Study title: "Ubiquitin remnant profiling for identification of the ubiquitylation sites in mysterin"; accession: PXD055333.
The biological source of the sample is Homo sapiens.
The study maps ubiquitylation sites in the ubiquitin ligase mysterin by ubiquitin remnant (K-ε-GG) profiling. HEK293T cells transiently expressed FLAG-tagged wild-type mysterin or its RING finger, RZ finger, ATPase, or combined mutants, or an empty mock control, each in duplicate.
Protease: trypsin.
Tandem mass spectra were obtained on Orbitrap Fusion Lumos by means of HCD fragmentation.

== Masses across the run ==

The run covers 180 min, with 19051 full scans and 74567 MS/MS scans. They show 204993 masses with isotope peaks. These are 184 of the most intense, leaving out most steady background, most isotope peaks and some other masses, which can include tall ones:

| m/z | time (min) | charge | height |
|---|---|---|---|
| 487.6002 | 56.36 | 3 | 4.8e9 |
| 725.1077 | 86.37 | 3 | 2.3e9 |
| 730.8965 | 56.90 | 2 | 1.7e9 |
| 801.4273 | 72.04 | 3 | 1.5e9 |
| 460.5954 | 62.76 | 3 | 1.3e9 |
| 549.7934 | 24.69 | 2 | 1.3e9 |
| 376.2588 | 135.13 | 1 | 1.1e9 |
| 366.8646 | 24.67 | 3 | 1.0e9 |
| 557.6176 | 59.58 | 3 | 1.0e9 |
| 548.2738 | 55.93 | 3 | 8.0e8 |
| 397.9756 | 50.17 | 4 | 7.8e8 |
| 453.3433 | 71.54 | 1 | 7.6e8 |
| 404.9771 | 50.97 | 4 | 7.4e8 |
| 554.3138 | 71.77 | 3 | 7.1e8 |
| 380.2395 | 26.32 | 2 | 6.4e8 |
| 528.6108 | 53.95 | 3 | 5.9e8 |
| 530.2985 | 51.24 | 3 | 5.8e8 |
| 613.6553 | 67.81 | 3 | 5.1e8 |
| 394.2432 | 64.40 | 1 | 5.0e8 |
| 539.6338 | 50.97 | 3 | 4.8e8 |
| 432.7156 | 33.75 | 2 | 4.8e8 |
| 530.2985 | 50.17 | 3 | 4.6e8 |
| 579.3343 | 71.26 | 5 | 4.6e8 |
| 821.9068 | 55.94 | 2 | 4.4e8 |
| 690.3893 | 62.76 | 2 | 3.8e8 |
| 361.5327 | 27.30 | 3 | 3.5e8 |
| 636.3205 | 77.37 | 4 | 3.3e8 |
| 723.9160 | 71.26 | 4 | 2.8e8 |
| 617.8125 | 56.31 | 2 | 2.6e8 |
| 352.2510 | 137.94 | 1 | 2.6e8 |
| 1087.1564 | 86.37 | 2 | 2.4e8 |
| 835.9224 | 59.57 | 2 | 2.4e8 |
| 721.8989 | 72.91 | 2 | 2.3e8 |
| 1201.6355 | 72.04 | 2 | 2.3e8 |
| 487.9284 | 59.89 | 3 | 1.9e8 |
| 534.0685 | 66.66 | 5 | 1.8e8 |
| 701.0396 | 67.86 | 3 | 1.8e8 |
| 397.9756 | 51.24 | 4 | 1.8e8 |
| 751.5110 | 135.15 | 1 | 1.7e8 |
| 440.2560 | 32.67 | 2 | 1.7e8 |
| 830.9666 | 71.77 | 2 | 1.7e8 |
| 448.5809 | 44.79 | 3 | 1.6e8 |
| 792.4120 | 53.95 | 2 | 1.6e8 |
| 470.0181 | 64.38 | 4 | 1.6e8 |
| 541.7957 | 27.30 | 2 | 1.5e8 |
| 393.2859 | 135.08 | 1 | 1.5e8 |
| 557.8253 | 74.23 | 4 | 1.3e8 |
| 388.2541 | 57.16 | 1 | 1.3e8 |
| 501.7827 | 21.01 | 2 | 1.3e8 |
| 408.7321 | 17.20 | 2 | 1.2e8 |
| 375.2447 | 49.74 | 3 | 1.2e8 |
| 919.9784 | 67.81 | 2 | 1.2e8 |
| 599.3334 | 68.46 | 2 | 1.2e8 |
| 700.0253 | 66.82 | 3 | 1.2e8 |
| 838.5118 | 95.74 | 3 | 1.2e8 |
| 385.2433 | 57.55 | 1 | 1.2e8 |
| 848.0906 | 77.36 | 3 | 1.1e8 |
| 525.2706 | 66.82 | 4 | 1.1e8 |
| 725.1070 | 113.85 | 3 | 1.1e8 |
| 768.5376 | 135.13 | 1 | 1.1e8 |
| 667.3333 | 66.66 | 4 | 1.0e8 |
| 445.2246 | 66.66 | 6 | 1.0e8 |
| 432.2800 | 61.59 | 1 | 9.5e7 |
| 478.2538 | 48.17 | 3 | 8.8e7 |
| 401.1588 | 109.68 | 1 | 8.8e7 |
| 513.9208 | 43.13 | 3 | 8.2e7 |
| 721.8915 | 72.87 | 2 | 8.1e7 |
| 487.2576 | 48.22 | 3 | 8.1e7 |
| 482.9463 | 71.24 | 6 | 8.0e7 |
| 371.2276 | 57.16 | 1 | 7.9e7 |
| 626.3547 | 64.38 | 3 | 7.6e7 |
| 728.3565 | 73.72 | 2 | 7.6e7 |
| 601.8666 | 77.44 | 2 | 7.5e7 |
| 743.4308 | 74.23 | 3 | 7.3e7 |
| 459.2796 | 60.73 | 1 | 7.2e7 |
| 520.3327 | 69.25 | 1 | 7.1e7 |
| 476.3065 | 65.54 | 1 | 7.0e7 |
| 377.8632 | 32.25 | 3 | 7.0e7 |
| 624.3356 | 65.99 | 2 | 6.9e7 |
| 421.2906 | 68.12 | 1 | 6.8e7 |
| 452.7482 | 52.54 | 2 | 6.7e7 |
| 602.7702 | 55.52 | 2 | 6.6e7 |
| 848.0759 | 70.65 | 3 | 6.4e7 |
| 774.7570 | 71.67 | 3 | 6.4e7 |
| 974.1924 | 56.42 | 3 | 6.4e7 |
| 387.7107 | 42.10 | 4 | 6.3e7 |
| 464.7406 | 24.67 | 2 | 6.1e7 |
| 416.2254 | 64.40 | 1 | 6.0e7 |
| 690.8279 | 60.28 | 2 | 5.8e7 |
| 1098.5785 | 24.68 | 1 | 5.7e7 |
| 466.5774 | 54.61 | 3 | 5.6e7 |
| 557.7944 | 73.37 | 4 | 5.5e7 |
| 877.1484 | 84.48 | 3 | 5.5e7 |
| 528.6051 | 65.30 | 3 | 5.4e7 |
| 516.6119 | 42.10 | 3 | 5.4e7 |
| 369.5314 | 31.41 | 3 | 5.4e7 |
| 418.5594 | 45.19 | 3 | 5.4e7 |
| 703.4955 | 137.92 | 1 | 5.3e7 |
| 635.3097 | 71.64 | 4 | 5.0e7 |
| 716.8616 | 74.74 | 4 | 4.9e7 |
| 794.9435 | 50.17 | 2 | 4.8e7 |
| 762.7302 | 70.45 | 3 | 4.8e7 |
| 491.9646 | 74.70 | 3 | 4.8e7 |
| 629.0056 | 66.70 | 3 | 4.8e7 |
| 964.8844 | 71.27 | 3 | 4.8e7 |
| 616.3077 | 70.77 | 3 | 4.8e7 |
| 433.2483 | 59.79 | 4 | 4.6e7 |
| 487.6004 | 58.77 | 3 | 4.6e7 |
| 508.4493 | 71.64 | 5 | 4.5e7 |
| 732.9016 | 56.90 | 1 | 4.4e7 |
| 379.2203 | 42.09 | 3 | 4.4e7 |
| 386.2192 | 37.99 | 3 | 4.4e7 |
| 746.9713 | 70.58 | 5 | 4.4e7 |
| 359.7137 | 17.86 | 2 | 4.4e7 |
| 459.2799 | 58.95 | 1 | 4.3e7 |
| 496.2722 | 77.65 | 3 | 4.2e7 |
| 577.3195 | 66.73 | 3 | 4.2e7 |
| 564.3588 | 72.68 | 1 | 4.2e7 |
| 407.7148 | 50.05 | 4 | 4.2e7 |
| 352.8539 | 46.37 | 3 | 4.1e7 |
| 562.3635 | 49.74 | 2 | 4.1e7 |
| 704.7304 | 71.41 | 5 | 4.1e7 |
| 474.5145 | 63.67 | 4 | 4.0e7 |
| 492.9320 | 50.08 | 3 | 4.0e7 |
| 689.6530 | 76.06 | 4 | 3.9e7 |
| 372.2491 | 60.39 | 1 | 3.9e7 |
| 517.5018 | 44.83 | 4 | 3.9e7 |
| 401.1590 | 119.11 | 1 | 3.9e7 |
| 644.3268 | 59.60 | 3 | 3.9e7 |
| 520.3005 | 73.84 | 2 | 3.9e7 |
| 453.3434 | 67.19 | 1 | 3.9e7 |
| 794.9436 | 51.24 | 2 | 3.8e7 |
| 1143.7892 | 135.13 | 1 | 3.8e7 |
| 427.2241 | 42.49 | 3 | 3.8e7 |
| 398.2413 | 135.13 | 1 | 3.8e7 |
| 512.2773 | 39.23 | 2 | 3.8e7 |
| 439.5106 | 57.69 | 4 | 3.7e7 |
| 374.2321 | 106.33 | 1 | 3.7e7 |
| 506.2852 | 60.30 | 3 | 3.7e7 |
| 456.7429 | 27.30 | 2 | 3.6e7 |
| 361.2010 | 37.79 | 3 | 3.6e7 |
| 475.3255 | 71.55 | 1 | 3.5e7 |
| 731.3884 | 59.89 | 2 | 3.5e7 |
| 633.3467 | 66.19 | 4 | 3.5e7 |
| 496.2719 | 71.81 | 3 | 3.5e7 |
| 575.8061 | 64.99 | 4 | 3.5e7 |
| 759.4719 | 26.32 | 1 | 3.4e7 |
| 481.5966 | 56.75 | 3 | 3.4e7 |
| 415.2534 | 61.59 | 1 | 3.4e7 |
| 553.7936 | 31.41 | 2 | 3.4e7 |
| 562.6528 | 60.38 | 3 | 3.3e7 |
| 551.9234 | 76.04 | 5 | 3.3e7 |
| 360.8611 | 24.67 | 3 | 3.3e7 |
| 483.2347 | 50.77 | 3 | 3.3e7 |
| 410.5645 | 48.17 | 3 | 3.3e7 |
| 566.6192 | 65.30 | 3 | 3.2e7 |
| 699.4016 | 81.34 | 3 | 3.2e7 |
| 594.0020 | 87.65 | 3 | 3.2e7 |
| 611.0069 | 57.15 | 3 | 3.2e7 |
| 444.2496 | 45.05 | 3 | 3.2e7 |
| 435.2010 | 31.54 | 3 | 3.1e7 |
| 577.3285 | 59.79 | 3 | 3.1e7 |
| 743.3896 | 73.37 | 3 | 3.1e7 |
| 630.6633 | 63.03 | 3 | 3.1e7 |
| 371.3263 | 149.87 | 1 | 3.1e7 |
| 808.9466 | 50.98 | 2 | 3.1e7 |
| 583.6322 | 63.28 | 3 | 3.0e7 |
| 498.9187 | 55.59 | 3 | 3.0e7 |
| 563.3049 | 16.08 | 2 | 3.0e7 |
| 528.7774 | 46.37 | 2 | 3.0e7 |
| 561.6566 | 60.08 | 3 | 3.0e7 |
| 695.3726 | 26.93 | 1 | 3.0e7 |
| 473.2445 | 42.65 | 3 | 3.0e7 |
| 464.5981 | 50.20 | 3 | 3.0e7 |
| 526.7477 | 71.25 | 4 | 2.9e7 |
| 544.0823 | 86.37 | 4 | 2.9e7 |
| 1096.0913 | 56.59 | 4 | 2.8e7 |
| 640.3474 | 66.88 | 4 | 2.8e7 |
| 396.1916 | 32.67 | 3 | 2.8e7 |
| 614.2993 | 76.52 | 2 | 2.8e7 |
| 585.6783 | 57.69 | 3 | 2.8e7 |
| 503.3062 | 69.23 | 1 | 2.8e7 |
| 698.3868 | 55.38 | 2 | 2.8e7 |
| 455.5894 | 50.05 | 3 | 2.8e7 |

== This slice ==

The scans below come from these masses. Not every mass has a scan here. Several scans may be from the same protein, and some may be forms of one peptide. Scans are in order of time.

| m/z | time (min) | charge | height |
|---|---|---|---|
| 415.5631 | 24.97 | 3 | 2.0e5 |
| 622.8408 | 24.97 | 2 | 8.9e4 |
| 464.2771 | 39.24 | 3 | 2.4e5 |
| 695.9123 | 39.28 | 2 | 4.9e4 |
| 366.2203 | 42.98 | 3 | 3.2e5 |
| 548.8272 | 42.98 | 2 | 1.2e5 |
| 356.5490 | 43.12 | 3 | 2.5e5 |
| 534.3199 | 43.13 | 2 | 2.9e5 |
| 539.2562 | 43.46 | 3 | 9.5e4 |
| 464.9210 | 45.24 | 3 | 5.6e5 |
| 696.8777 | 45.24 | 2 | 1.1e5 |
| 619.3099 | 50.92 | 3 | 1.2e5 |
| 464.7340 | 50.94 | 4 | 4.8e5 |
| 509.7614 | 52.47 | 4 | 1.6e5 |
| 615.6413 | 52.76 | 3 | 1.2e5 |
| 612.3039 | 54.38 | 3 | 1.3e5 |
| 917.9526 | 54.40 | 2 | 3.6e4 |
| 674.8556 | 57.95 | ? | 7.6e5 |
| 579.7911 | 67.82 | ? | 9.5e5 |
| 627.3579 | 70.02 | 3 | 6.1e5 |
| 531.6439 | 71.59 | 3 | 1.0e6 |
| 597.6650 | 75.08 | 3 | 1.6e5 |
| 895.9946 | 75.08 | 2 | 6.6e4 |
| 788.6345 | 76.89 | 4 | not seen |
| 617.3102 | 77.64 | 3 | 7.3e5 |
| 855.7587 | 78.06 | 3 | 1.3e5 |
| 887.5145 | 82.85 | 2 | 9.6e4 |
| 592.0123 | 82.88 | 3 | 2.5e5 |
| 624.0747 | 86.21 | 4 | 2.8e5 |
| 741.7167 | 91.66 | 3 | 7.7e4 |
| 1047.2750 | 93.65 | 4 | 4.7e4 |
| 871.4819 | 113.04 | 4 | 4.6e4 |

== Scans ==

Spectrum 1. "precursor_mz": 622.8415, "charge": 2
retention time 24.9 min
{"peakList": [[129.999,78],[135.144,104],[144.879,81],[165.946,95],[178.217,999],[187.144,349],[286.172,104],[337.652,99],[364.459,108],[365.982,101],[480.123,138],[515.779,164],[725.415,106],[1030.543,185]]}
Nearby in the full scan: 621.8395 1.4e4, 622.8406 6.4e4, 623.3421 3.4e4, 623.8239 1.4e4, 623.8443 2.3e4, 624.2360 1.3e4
Ion assignments:
y5 725.415
y8 +YAA 1030.543
y8^2+ 515.779
a2 187.144
Top candidate: TIYAAHK(gg)QAK
Match probability: 0.55
Other candidates: TIYAAHKQAK(gg) (0.05)

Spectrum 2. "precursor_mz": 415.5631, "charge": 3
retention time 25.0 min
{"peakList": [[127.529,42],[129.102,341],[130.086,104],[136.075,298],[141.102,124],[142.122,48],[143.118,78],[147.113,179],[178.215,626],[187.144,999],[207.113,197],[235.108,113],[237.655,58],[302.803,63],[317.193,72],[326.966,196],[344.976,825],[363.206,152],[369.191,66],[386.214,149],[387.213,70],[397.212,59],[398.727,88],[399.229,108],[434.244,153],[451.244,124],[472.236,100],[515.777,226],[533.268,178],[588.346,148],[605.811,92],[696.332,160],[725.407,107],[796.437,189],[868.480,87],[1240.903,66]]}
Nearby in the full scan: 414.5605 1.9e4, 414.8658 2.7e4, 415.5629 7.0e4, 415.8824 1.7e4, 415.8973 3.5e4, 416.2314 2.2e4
Ion assignments:
y1 +K 147.113
y4 +K(gg)QA 588.346
y5 +H 725.407
y5^2+ 363.206
y6 +A 796.437
y6^2+ 398.727
y7^2+ +A 434.244
y8^2+ +Y 515.777
y1-18 129.102
y1-17 130.086
a2 187.144
internal AHK(gg) 451.244
imm(Y) 136.075
Top candidate: TIYAAHK(gg)QAK
Match probability: 0.99
Other candidates: none

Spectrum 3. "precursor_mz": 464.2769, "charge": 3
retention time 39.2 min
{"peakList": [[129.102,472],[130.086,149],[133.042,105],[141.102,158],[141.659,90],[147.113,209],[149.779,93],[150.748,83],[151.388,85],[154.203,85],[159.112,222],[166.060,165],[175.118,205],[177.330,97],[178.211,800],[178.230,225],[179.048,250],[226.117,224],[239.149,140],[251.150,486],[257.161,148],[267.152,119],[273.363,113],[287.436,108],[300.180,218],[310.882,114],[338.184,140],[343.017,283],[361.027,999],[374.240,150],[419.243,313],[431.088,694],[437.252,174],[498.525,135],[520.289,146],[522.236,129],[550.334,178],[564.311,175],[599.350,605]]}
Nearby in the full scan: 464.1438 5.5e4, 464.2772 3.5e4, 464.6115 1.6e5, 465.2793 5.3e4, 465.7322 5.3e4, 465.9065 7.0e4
Ion assignments:
y1 +K 147.113
y3 +VQ 374.240
y5 +PQ 599.350
y5^2+ 300.180
b2 +LH 251.150
b3 +S 338.184
b4 +V 437.252
b5 +L 550.334
y1-18 129.102
y1-17 130.086
y2-18 257.161
b4-18 419.243
Top candidate: LHSVLK(gg)PQVQK
Match probability: 0.99
Other candidates: none

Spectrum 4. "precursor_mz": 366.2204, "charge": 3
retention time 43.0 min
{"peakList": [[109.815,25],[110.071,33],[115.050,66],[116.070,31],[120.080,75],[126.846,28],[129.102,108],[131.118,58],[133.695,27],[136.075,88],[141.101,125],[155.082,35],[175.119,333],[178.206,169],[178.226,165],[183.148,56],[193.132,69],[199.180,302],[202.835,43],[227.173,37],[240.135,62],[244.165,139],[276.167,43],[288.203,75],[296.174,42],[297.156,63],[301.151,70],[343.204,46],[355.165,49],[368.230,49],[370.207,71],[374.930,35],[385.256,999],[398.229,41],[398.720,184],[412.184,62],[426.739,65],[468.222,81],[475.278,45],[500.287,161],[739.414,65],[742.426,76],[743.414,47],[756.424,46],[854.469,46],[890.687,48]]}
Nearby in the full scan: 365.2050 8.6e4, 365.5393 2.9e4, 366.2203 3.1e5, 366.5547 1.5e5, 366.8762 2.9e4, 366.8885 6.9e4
Ion assignments:
y1 +R 175.119
y2 +L 288.203
y3 +P 385.256
y3^2+ 193.132
y4 +D 500.287
y5 +K(gg) 742.426
b2 +II 227.173
y3-17 368.230
y6-18^2+ 426.739
a2 199.180
Top candidate: IIQK(gg)DPLR
Match probability: 0.99
Other candidates: none

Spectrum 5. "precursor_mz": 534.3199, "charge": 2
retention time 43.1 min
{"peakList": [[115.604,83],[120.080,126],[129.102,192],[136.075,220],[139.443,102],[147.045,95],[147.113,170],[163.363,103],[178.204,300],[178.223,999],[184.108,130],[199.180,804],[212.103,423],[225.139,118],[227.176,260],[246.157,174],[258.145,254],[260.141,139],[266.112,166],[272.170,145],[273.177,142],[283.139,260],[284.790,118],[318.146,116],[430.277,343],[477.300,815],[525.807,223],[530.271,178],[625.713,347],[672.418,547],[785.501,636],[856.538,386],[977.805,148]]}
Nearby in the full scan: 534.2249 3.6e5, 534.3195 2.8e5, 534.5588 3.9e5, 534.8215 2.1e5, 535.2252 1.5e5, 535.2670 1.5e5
Ion assignments:
y2 +AR 246.157
y4 +LA 430.277
y5 +K(gg) 672.418
y6 +L 785.501
y7 +A 856.538
y8^2+ +P 477.300
b2 +NP 212.103
b3 +A 283.139
b3-17 266.112
a2 184.108
precursor-17^2+ 525.807
Top candidate: NPALK(gg)LAAR
Match probability: 0.99
Other candidates: none

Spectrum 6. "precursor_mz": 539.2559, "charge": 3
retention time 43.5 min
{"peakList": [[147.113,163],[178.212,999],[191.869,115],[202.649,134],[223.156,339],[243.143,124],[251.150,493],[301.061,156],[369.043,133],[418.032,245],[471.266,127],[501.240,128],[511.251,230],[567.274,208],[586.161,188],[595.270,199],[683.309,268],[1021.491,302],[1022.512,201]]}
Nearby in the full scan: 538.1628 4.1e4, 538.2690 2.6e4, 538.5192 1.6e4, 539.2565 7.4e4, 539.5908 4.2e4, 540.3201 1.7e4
Ion assignments:
y1 +K 147.113
y5 567.274
y8 +PDK(gg) 1021.491
y8^2+ 511.251
y11^2+ +PSC(cam) 683.309
b2 +HL 251.150
b5 +PSC(cam) 595.270
a2 223.156
Top candidate: HLPSC(cam)PDK(gg)GFTDK
Match probability: 0.90
Other candidates: none

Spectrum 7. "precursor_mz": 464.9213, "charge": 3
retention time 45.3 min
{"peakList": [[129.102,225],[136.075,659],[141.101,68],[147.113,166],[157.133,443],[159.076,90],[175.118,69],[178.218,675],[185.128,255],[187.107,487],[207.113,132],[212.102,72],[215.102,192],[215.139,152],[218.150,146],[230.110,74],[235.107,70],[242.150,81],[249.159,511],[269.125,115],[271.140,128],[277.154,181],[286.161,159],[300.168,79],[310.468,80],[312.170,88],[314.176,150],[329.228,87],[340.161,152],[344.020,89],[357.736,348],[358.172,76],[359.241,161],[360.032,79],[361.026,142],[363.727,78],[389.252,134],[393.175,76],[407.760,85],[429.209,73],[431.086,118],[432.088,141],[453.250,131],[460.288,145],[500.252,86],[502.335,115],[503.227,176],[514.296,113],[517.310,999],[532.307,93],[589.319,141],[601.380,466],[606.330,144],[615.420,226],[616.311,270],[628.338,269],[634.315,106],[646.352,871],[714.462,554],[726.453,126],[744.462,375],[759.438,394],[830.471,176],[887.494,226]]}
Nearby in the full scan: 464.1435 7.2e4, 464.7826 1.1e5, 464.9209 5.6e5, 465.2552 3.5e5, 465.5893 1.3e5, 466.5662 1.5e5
Ion assignments:
y1 +K 147.113
y2 +A 218.150
y3 +K(gg) 460.288
y4 +G 517.310
y5 +E 646.352
y6 +L 759.438
y7 +A 830.471
y8 +G 887.494
b2 +IY 277.154
b7 634.315
y1-18 129.102
y5-18 628.338
b7-18 616.311
a2 249.159
internal GAL 242.150
internal YAGT 393.175
internal EGK(gg) 429.209
imm(Y) 136.075
Top candidate: IYAGTGALEGK(gg)AK
Match probability: 0.99
Other candidates: none

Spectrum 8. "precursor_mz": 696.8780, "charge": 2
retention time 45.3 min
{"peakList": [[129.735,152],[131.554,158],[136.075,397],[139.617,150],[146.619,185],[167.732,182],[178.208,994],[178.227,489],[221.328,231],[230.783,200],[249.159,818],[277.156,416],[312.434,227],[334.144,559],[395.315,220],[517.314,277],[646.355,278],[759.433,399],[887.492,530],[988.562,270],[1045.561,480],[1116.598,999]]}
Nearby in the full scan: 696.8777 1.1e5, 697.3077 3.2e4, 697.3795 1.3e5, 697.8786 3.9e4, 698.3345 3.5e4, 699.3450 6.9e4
The same neutral mass as scan 7, in a different charge state and at about the same time. Shared peaks include that scan's b2, y4, y5, y6 and y8.
Ion assignments:
y4 517.314
y5 +E 646.355
y6 +L 759.433
y8 +GA 887.492
y9 +T 988.562
y10 +G 1045.561
y11 +A 1116.598
b2 +IY 277.156
a2 249.159
imm(Y) 136.075
Top candidate: IYAGTGALEGK(gg)AK
Match probability: 0.85
Other candidates: IYAGTGALEGKAK(gg) (0.10)

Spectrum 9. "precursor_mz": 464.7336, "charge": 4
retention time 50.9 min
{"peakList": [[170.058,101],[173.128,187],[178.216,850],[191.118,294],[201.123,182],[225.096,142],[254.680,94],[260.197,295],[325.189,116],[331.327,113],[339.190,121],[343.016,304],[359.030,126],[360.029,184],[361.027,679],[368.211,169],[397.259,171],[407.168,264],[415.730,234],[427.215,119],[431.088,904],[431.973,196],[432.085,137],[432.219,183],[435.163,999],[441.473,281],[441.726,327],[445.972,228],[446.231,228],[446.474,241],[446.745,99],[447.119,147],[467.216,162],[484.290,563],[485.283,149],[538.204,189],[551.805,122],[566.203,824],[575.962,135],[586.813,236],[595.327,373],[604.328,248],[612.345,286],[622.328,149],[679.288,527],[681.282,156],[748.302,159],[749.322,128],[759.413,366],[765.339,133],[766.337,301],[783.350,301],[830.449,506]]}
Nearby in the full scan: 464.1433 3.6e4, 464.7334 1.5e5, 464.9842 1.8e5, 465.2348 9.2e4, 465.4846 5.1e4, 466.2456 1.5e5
Ion assignments:
y2 +LK 260.197
y3 +H 397.259
y4 +S 484.290
y5 +Q 612.345
y6 +F 759.413
y7 +A 830.449
y7^2+ 415.730
y5-17 595.327
b4-18 435.163
b5-18 566.203
b6-18 679.288
Top candidate: EGEHMLSK(gg)AFQSHLK
Match probability: 0.90
Other candidates: none

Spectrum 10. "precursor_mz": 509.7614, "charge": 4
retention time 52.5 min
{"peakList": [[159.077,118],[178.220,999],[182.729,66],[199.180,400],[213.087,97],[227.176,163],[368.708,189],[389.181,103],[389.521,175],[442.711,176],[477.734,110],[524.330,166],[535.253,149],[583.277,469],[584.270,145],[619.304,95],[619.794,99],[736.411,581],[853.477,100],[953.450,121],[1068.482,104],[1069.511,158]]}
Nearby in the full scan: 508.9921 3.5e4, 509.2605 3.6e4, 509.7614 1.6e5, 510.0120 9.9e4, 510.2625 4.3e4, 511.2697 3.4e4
Ion assignments:
y4 524.330
y6 +PD 736.411
y6^2+ 368.708
y8 +GC(cam) 953.450
y9 +D 1068.482
y10^2+ +P 583.277
y10^3+ 389.181
b2 +LL 227.176
b7-18 853.477
a2 199.180
internal PD 213.087
Top candidate: LLTTK(gg)EAPDGC(cam)PDHVLR
Match probability: 0.90
Other candidates: none

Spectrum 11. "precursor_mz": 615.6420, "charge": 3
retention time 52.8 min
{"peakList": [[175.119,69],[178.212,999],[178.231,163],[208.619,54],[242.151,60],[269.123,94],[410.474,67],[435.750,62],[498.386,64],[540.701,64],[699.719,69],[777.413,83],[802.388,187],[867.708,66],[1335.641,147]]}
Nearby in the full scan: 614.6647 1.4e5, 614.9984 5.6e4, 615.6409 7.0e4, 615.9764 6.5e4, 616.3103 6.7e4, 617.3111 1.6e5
Ion assignments:
y1 +R 175.119
y5 777.413
y10 1335.641
y13^2+ +PGN 802.388
b2 +IQ 242.151
internal PGN 269.123
Top candidate: IQPGNPSC(cam)TLSLK(gg)C(cam)R
Match probability: 0.90
Other candidates: none

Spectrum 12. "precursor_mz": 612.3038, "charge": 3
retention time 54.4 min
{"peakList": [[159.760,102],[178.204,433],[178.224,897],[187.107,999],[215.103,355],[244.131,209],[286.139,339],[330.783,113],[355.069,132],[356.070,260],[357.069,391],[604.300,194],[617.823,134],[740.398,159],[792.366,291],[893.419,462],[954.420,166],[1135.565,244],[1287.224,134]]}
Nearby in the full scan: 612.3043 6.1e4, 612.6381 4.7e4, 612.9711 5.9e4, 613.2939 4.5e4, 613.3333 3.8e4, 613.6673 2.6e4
Ion assignments:
y7 604.300
y9 +GM 792.366
y10 +T 893.419
y11 +K(gg) 1135.565
y12^2+ +V 617.823
b2 +DV 215.103
b3 +A 286.139
y2-17 244.131
a2 187.107
Top candidate: DVAVDTVK(gg)TGMGGATGNK
Match probability: 0.90
Other candidates: none

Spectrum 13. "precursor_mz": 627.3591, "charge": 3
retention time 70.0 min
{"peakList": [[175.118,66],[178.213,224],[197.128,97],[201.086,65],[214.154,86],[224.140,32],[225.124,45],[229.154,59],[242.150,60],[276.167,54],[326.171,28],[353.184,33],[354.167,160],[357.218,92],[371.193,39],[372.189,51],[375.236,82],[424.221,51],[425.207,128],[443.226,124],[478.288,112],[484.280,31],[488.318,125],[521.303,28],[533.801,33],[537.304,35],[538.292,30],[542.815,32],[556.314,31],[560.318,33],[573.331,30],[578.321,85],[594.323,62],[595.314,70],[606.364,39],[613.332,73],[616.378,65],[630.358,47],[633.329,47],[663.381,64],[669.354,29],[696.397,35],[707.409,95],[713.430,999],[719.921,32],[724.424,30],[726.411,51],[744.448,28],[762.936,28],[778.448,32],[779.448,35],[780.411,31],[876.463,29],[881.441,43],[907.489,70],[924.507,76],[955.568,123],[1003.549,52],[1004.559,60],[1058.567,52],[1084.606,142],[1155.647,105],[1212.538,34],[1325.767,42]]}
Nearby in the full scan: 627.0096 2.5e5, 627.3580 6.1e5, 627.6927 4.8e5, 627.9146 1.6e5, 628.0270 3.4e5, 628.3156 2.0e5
Ion assignments:
y1 +R 175.118
y2 +T 276.167
y3 +V 375.236
y4 +L 488.318
y5 +Q 616.378
y6 +P 713.430
y6^2+ 357.218
y7 +K(gg) 955.568
y7^2+ 478.288
y8 +E 1084.606
y8^2+ 542.815
y9 +A 1155.647
y11^2+ +GL 663.381
y12^2+ +L 719.921
b2 +QL 242.150
b3 +E 371.193
y6-17 696.397
y8-18^2+ 533.801
b2-18 224.140
b2-17 225.124
b3-18 353.184
b3-17 354.167
b4-18 424.221
b4-17 425.207
b5-18 537.304
b5-17 538.292
b6-18 594.323
b6-17 595.314
b7-18 707.409
b8-18 778.448
b9-18 907.489
a2 214.154
internal EA 201.086
internal EK(gg) 372.189
internal AEK(gg) 443.226
Top candidate: QLEALGLAEK(gg)PQLVTR
Match probability: 0.99
Other candidates: none

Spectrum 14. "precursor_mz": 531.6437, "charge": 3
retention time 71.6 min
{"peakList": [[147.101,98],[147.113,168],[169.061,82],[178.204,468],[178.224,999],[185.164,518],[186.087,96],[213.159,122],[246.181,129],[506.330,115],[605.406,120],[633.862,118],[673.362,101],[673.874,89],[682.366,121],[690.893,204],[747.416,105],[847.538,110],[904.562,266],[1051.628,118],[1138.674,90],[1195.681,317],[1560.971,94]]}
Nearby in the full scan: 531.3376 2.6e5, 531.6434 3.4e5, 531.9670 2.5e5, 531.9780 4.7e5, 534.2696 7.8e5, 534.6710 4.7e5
Ion assignments:
y1 +K 147.113
y2 +V 246.181
y4 +FL 506.330
y5 +V 605.406
y6 +K(gg) 847.538
y7 +G 904.562
y8 +F 1051.628
y9 +S 1138.674
y10 +G 1195.681
y12^2+ +GQ 690.893
y13^2+ +L 747.416
b2 +VL 213.159
y12-17^2+ 682.366
a2 185.164
internal GQ 186.087
Top candidate: VLGQGSFGK(gg)VFLVK
Match probability: 0.99
Other candidates: none

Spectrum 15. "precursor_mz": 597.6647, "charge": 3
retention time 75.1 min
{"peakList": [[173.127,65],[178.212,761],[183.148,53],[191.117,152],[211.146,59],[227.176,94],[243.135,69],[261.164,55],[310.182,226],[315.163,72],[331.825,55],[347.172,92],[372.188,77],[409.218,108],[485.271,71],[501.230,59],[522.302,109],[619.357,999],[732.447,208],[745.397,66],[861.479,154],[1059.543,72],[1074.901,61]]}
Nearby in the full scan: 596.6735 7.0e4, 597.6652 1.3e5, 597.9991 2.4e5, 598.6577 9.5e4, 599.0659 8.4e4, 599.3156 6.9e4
Ion assignments:
y3 +YAR 409.218
y4 +L 522.302
y5 +P 619.357
y5^2+ 310.182
y6 +L 732.447
y7 +E 861.479
b3 +FAQ 347.172
b8 1059.543
a2 191.117
internal LP-28 183.148
internal LP 211.146
internal LE 243.135
internal EK(gg) 372.188
internal LEK(gg) 485.271
internal EK(gg)E 501.230
Top candidate: FAQVLEK(gg)ELPLYAR
Match probability: 0.90
Other candidates: none

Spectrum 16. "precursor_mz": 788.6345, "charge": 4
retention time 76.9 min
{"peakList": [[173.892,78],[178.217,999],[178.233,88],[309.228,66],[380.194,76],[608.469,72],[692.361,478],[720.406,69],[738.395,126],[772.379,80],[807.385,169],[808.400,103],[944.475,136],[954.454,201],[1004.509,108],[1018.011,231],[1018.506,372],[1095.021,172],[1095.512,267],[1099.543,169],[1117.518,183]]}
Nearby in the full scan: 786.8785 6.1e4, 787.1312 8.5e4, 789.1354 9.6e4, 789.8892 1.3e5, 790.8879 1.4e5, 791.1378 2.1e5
Ion assignments:
y6 692.361
y7 +D 807.385
y8 +F 954.454
y9 +Y 1117.518
y19^2+ 1095.021
b3 +EIH 380.194
b16^2+ 944.475
b17^2+ +F 1018.011
b18^2+ +Y 1099.543
b17^2+ M+1 1018.506
Top candidate: EIHPPFK(gg)PATGRPEDTFYFDPEFTAK
Match probability: 0.90
Other candidates: none

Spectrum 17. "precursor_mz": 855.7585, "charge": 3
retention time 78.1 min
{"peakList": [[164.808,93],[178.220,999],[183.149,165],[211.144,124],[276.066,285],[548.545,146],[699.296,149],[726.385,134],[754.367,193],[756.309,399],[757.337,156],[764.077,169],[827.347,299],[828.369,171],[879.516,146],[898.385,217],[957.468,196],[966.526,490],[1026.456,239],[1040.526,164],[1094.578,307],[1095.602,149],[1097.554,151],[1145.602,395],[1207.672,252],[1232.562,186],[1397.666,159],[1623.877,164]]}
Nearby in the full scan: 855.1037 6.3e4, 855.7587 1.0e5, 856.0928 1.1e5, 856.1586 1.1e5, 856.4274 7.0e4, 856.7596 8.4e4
Ion assignments:
y9 966.526
y10 +Q 1094.578
y11 +L 1207.672
y14 +SSK(gg) 1623.877
y19^2+ 1040.526
y21^2+ +PL 1145.602
y21^3+ 764.077
b2 +DC(cam) 276.066
Top candidate: DC(cam)PLNAEAASSK(gg)LQSSNIFTVAK
Match probability: 0.90
Other candidates: none

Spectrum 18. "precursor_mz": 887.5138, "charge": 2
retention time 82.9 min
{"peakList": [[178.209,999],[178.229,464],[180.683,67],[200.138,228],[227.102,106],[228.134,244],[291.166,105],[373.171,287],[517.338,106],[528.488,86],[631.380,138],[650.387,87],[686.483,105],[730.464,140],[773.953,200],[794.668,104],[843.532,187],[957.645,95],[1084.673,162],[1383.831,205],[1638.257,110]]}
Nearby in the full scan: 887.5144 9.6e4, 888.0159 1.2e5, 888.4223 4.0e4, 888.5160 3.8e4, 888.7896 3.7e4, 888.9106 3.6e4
Ion assignments:
y3 +GSK 291.166
y5 +LL 517.338
y6 +N 631.380
y8 +IV 843.532
y10 +QI 1084.673
y12 +GK(gg) 1383.831
y13^2+ +Y 773.953
b2 +NL 228.134
a2 200.138
Top candidate: NLYGK(gg)QIIVNLLGSK
Match probability: 0.99
Other candidates: none

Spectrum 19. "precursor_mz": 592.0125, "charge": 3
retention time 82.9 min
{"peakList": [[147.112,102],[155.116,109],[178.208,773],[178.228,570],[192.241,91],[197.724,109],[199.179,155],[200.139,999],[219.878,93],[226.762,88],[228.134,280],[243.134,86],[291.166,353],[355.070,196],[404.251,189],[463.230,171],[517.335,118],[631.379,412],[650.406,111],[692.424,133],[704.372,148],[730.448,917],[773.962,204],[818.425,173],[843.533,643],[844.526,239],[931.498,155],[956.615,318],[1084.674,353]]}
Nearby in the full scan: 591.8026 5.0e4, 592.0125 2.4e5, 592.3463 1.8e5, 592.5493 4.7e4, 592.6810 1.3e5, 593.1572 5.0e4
The same neutral mass as scan 18, at another charge and at about the same time. Recurring here: scan 18's b2, y3, y5, y6, y8, y10 and y13^2+.
Ion assignments:
y1 +K 147.112
y3 +GS 291.166
y4 +L 404.251
y5 +L 517.335
y6 +N 631.379
y7 +V 730.448
y8 +I 843.533
y9 +I 956.615
y10 +Q 1084.674
y12^2+ +GK(gg) 692.424
y13^2+ +Y 773.962
b2 +NL 228.134
b6 818.425
b7 +I 931.498
a2 200.139
internal YGK(gg) 463.230
Top candidate: NLYGK(gg)QIIVNLLGSK
Match probability: 0.99
Other candidates: none

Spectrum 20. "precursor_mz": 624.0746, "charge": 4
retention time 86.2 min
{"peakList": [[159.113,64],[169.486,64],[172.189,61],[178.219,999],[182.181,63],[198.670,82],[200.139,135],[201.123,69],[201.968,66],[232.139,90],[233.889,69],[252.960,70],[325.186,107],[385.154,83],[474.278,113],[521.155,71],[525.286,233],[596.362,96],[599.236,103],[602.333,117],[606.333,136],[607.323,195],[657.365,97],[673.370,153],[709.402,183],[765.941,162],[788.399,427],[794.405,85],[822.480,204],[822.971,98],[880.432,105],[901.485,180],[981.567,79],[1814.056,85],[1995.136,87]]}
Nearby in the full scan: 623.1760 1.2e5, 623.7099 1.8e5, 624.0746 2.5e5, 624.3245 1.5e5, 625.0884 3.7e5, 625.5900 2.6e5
Ion assignments:
y2 +GR 232.139
y3 +K(gg) 474.278
y4 +Q 602.333
y5 +A 673.370
y6 +D 788.399
y7 +L 901.485
b6-18 599.236
Top candidate: EGFDPAIVKDPLFYLDAQK(gg)GR
Match probability: 0.90
Other candidates: none

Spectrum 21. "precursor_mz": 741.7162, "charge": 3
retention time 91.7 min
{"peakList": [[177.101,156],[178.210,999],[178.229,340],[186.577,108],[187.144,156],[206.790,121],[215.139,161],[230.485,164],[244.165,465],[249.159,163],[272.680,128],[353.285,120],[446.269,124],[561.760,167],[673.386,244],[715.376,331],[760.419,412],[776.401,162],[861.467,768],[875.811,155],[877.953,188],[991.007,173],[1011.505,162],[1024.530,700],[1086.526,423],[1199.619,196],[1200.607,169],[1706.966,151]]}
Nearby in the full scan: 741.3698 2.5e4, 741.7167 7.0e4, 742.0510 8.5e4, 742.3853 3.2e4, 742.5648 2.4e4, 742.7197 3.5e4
Ion assignments:
y2 +PK 244.165
y7 673.386
y8 +S 760.419
y9 +T 861.467
y10 +Y 1024.530
b8 1086.526
b9 +I 1199.619
y5-18^2+ 249.159
y13-18^2+ 715.376
a2 177.101
Top candidate: GFTDK(gg)LFYIYTSGTTGLPK
Match probability: 0.90
Other candidates: none

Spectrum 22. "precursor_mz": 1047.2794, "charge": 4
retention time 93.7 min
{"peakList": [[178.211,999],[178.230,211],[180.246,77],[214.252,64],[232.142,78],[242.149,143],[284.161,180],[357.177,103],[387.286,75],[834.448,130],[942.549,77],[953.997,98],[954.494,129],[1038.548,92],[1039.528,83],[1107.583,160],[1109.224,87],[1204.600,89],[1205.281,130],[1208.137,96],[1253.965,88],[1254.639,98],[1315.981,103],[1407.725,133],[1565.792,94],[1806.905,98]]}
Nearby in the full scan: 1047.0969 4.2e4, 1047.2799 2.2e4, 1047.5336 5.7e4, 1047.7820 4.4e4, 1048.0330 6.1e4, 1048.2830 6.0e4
Ion assignments:
y2 +GR 232.142
y7 834.448
y10 +SSV 1107.583
y17 1806.905
y20^2+ +AVV 1038.548
y34^3+ 1204.600
b2 +LQ 242.149
b3 +D 357.177
Top candidate: LQDAFSSIGQSC(cam)HLDLPQIAVVGGQSAGK(gg)SSVLENFVGR
Match probability: 0.60
Other candidates: none

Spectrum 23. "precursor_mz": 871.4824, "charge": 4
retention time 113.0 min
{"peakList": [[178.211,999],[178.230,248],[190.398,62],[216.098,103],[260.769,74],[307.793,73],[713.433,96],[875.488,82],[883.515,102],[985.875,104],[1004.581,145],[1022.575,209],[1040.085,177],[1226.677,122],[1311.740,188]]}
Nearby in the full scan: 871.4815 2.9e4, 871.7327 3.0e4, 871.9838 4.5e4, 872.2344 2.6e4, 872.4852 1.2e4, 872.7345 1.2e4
Ion assignments:
y6 713.433
y16^2+ 883.515
y17^2+ +K(gg) 1004.581
y18^2+ +A 1040.085
y21^2+ +EML 1226.677
y23^2+ +GL 1311.740
b2 +TN 216.098
Top candidate: TNSVQAFLGLEMLAK(gg)QLEALGLAEKPQLVTR
Match probability: 0.55
Other candidates: none

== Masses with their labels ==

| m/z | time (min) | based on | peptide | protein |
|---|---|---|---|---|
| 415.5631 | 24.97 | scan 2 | TIYAAHK(gg)QAK | SYNJ1 |
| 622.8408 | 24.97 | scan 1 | TIYAAHK(gg)QAK (uncertain) | SYNJ1, if the peptide is right |
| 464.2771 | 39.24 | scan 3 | LHSVLK(gg)PQVQK | SYNJ1 |
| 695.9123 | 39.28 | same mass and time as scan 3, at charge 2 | LHSVLK(gg)PQVQK | SYNJ1 |
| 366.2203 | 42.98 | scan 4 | IIQK(gg)DPLR | SLC27A4 |
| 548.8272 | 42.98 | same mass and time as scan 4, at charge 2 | IIQK(gg)DPLR | SLC27A4 |
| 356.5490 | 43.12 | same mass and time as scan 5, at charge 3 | NPALK(gg)LAAR | NCDN |
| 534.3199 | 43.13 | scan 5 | NPALK(gg)LAAR | NCDN |
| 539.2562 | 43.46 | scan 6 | HLPSC(cam)PDK(gg)GFTDK | SLC27A4 |
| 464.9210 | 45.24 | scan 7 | IYAGTGALEGK(gg)AK | SYNJ1 |
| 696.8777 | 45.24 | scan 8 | IYAGTGALEGK(gg)AK (site uncertain) | SYNJ1 |
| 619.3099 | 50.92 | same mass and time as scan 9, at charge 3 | EGEHMLSK(gg)AFQSHLK | SYNJ1 |
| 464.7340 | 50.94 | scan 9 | EGEHMLSK(gg)AFQSHLK | SYNJ1 |
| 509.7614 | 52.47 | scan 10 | LLTTK(gg)EAPDGC(cam)PDHVLR | NCDN |
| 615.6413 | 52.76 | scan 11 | IQPGNPSC(cam)TLSLK(gg)C(cam)R | a variant or close relative of AP1B1 |
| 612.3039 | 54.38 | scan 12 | DVAVDTVK(gg)TGMGGATGNK | SYNJ1 |
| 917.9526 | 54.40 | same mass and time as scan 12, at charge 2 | DVAVDTVK(gg)TGMGGATGNK | SYNJ1 |
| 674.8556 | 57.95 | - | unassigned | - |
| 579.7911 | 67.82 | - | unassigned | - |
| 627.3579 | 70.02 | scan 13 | QLEALGLAEK(gg)PQLVTR | SYNJ1 |
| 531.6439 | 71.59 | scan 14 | VLGQGSFGK(gg)VFLVK | RPS6KA3 |
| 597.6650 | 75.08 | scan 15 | FAQVLEK(gg)ELPLYAR | SLC27A4 |
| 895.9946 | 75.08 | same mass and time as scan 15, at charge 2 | FAQVLEK(gg)ELPLYAR | SLC27A4 |
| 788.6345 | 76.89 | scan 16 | EIHPPFK(gg)PATGRPEDTFYFDPEFTAK | RPS6KA3 |
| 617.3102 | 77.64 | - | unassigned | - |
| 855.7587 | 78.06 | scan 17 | DC(cam)PLNAEAASSK(gg)LQSSNIFTVAK | AP1B1 |
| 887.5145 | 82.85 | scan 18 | NLYGK(gg)QIIVNLLGSK | SYNJ1 |
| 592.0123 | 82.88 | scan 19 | NLYGK(gg)QIIVNLLGSK | SYNJ1 |
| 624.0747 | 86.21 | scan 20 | EGFDPAIVKDPLFYLDAQK(gg)GR | SLC27A4 |
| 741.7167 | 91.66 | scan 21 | GFTDK(gg)LFYIYTSGTTGLPK | SLC27A4 |
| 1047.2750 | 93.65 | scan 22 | LQDAFSSIGQSC(cam)HLDLPQIAVVGGQSAGK(gg)SSVLENFVGR (uncertain) | DNM2, if the peptide is right |
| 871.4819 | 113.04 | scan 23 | TNSVQAFLGLEMLAK(gg)QLEALGLAEKPQLVTR (uncertain) | SYNJ1, if the peptide is right |

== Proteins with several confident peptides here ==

- Scans 2, 3, 7, 8, 9, 12, 13, 18 and 19: 7 peptides of Synaptojanin-1 (SYNJ1, O43426). These scans cover residues 191-200, 291-320, 347-357, 405-420, 439-451 and 652-669 of its 1573 residues. Scans 1 and 23 may belong here too.
- Scans 4, 6, 15, 20 and 21: 5 peptides of Long-chain fatty acid transport protein 4 (SLC27A4, Q6P1M0). These scans cover residues 228-254, 451-458, 565-578 and 604-624 of its 643 residues.
- Scans 5 and 10: 2 peptides of Neurochondrin (NCDN, Q9UBB6). These scans cover residues 88-104 and 279-287 of its 729 residues.
- Scans 11 and 17: 2 peptides of AP-1 complex subunit beta-1 (AP1B1, Q10567) or of its close relatives.
- Scans 14 and 16: 2 peptides of Ribosomal protein S6 kinase alpha-3 (RPS6KA3, P51812). These scans cover residues 73-86 and 339-364 of its 740 residues.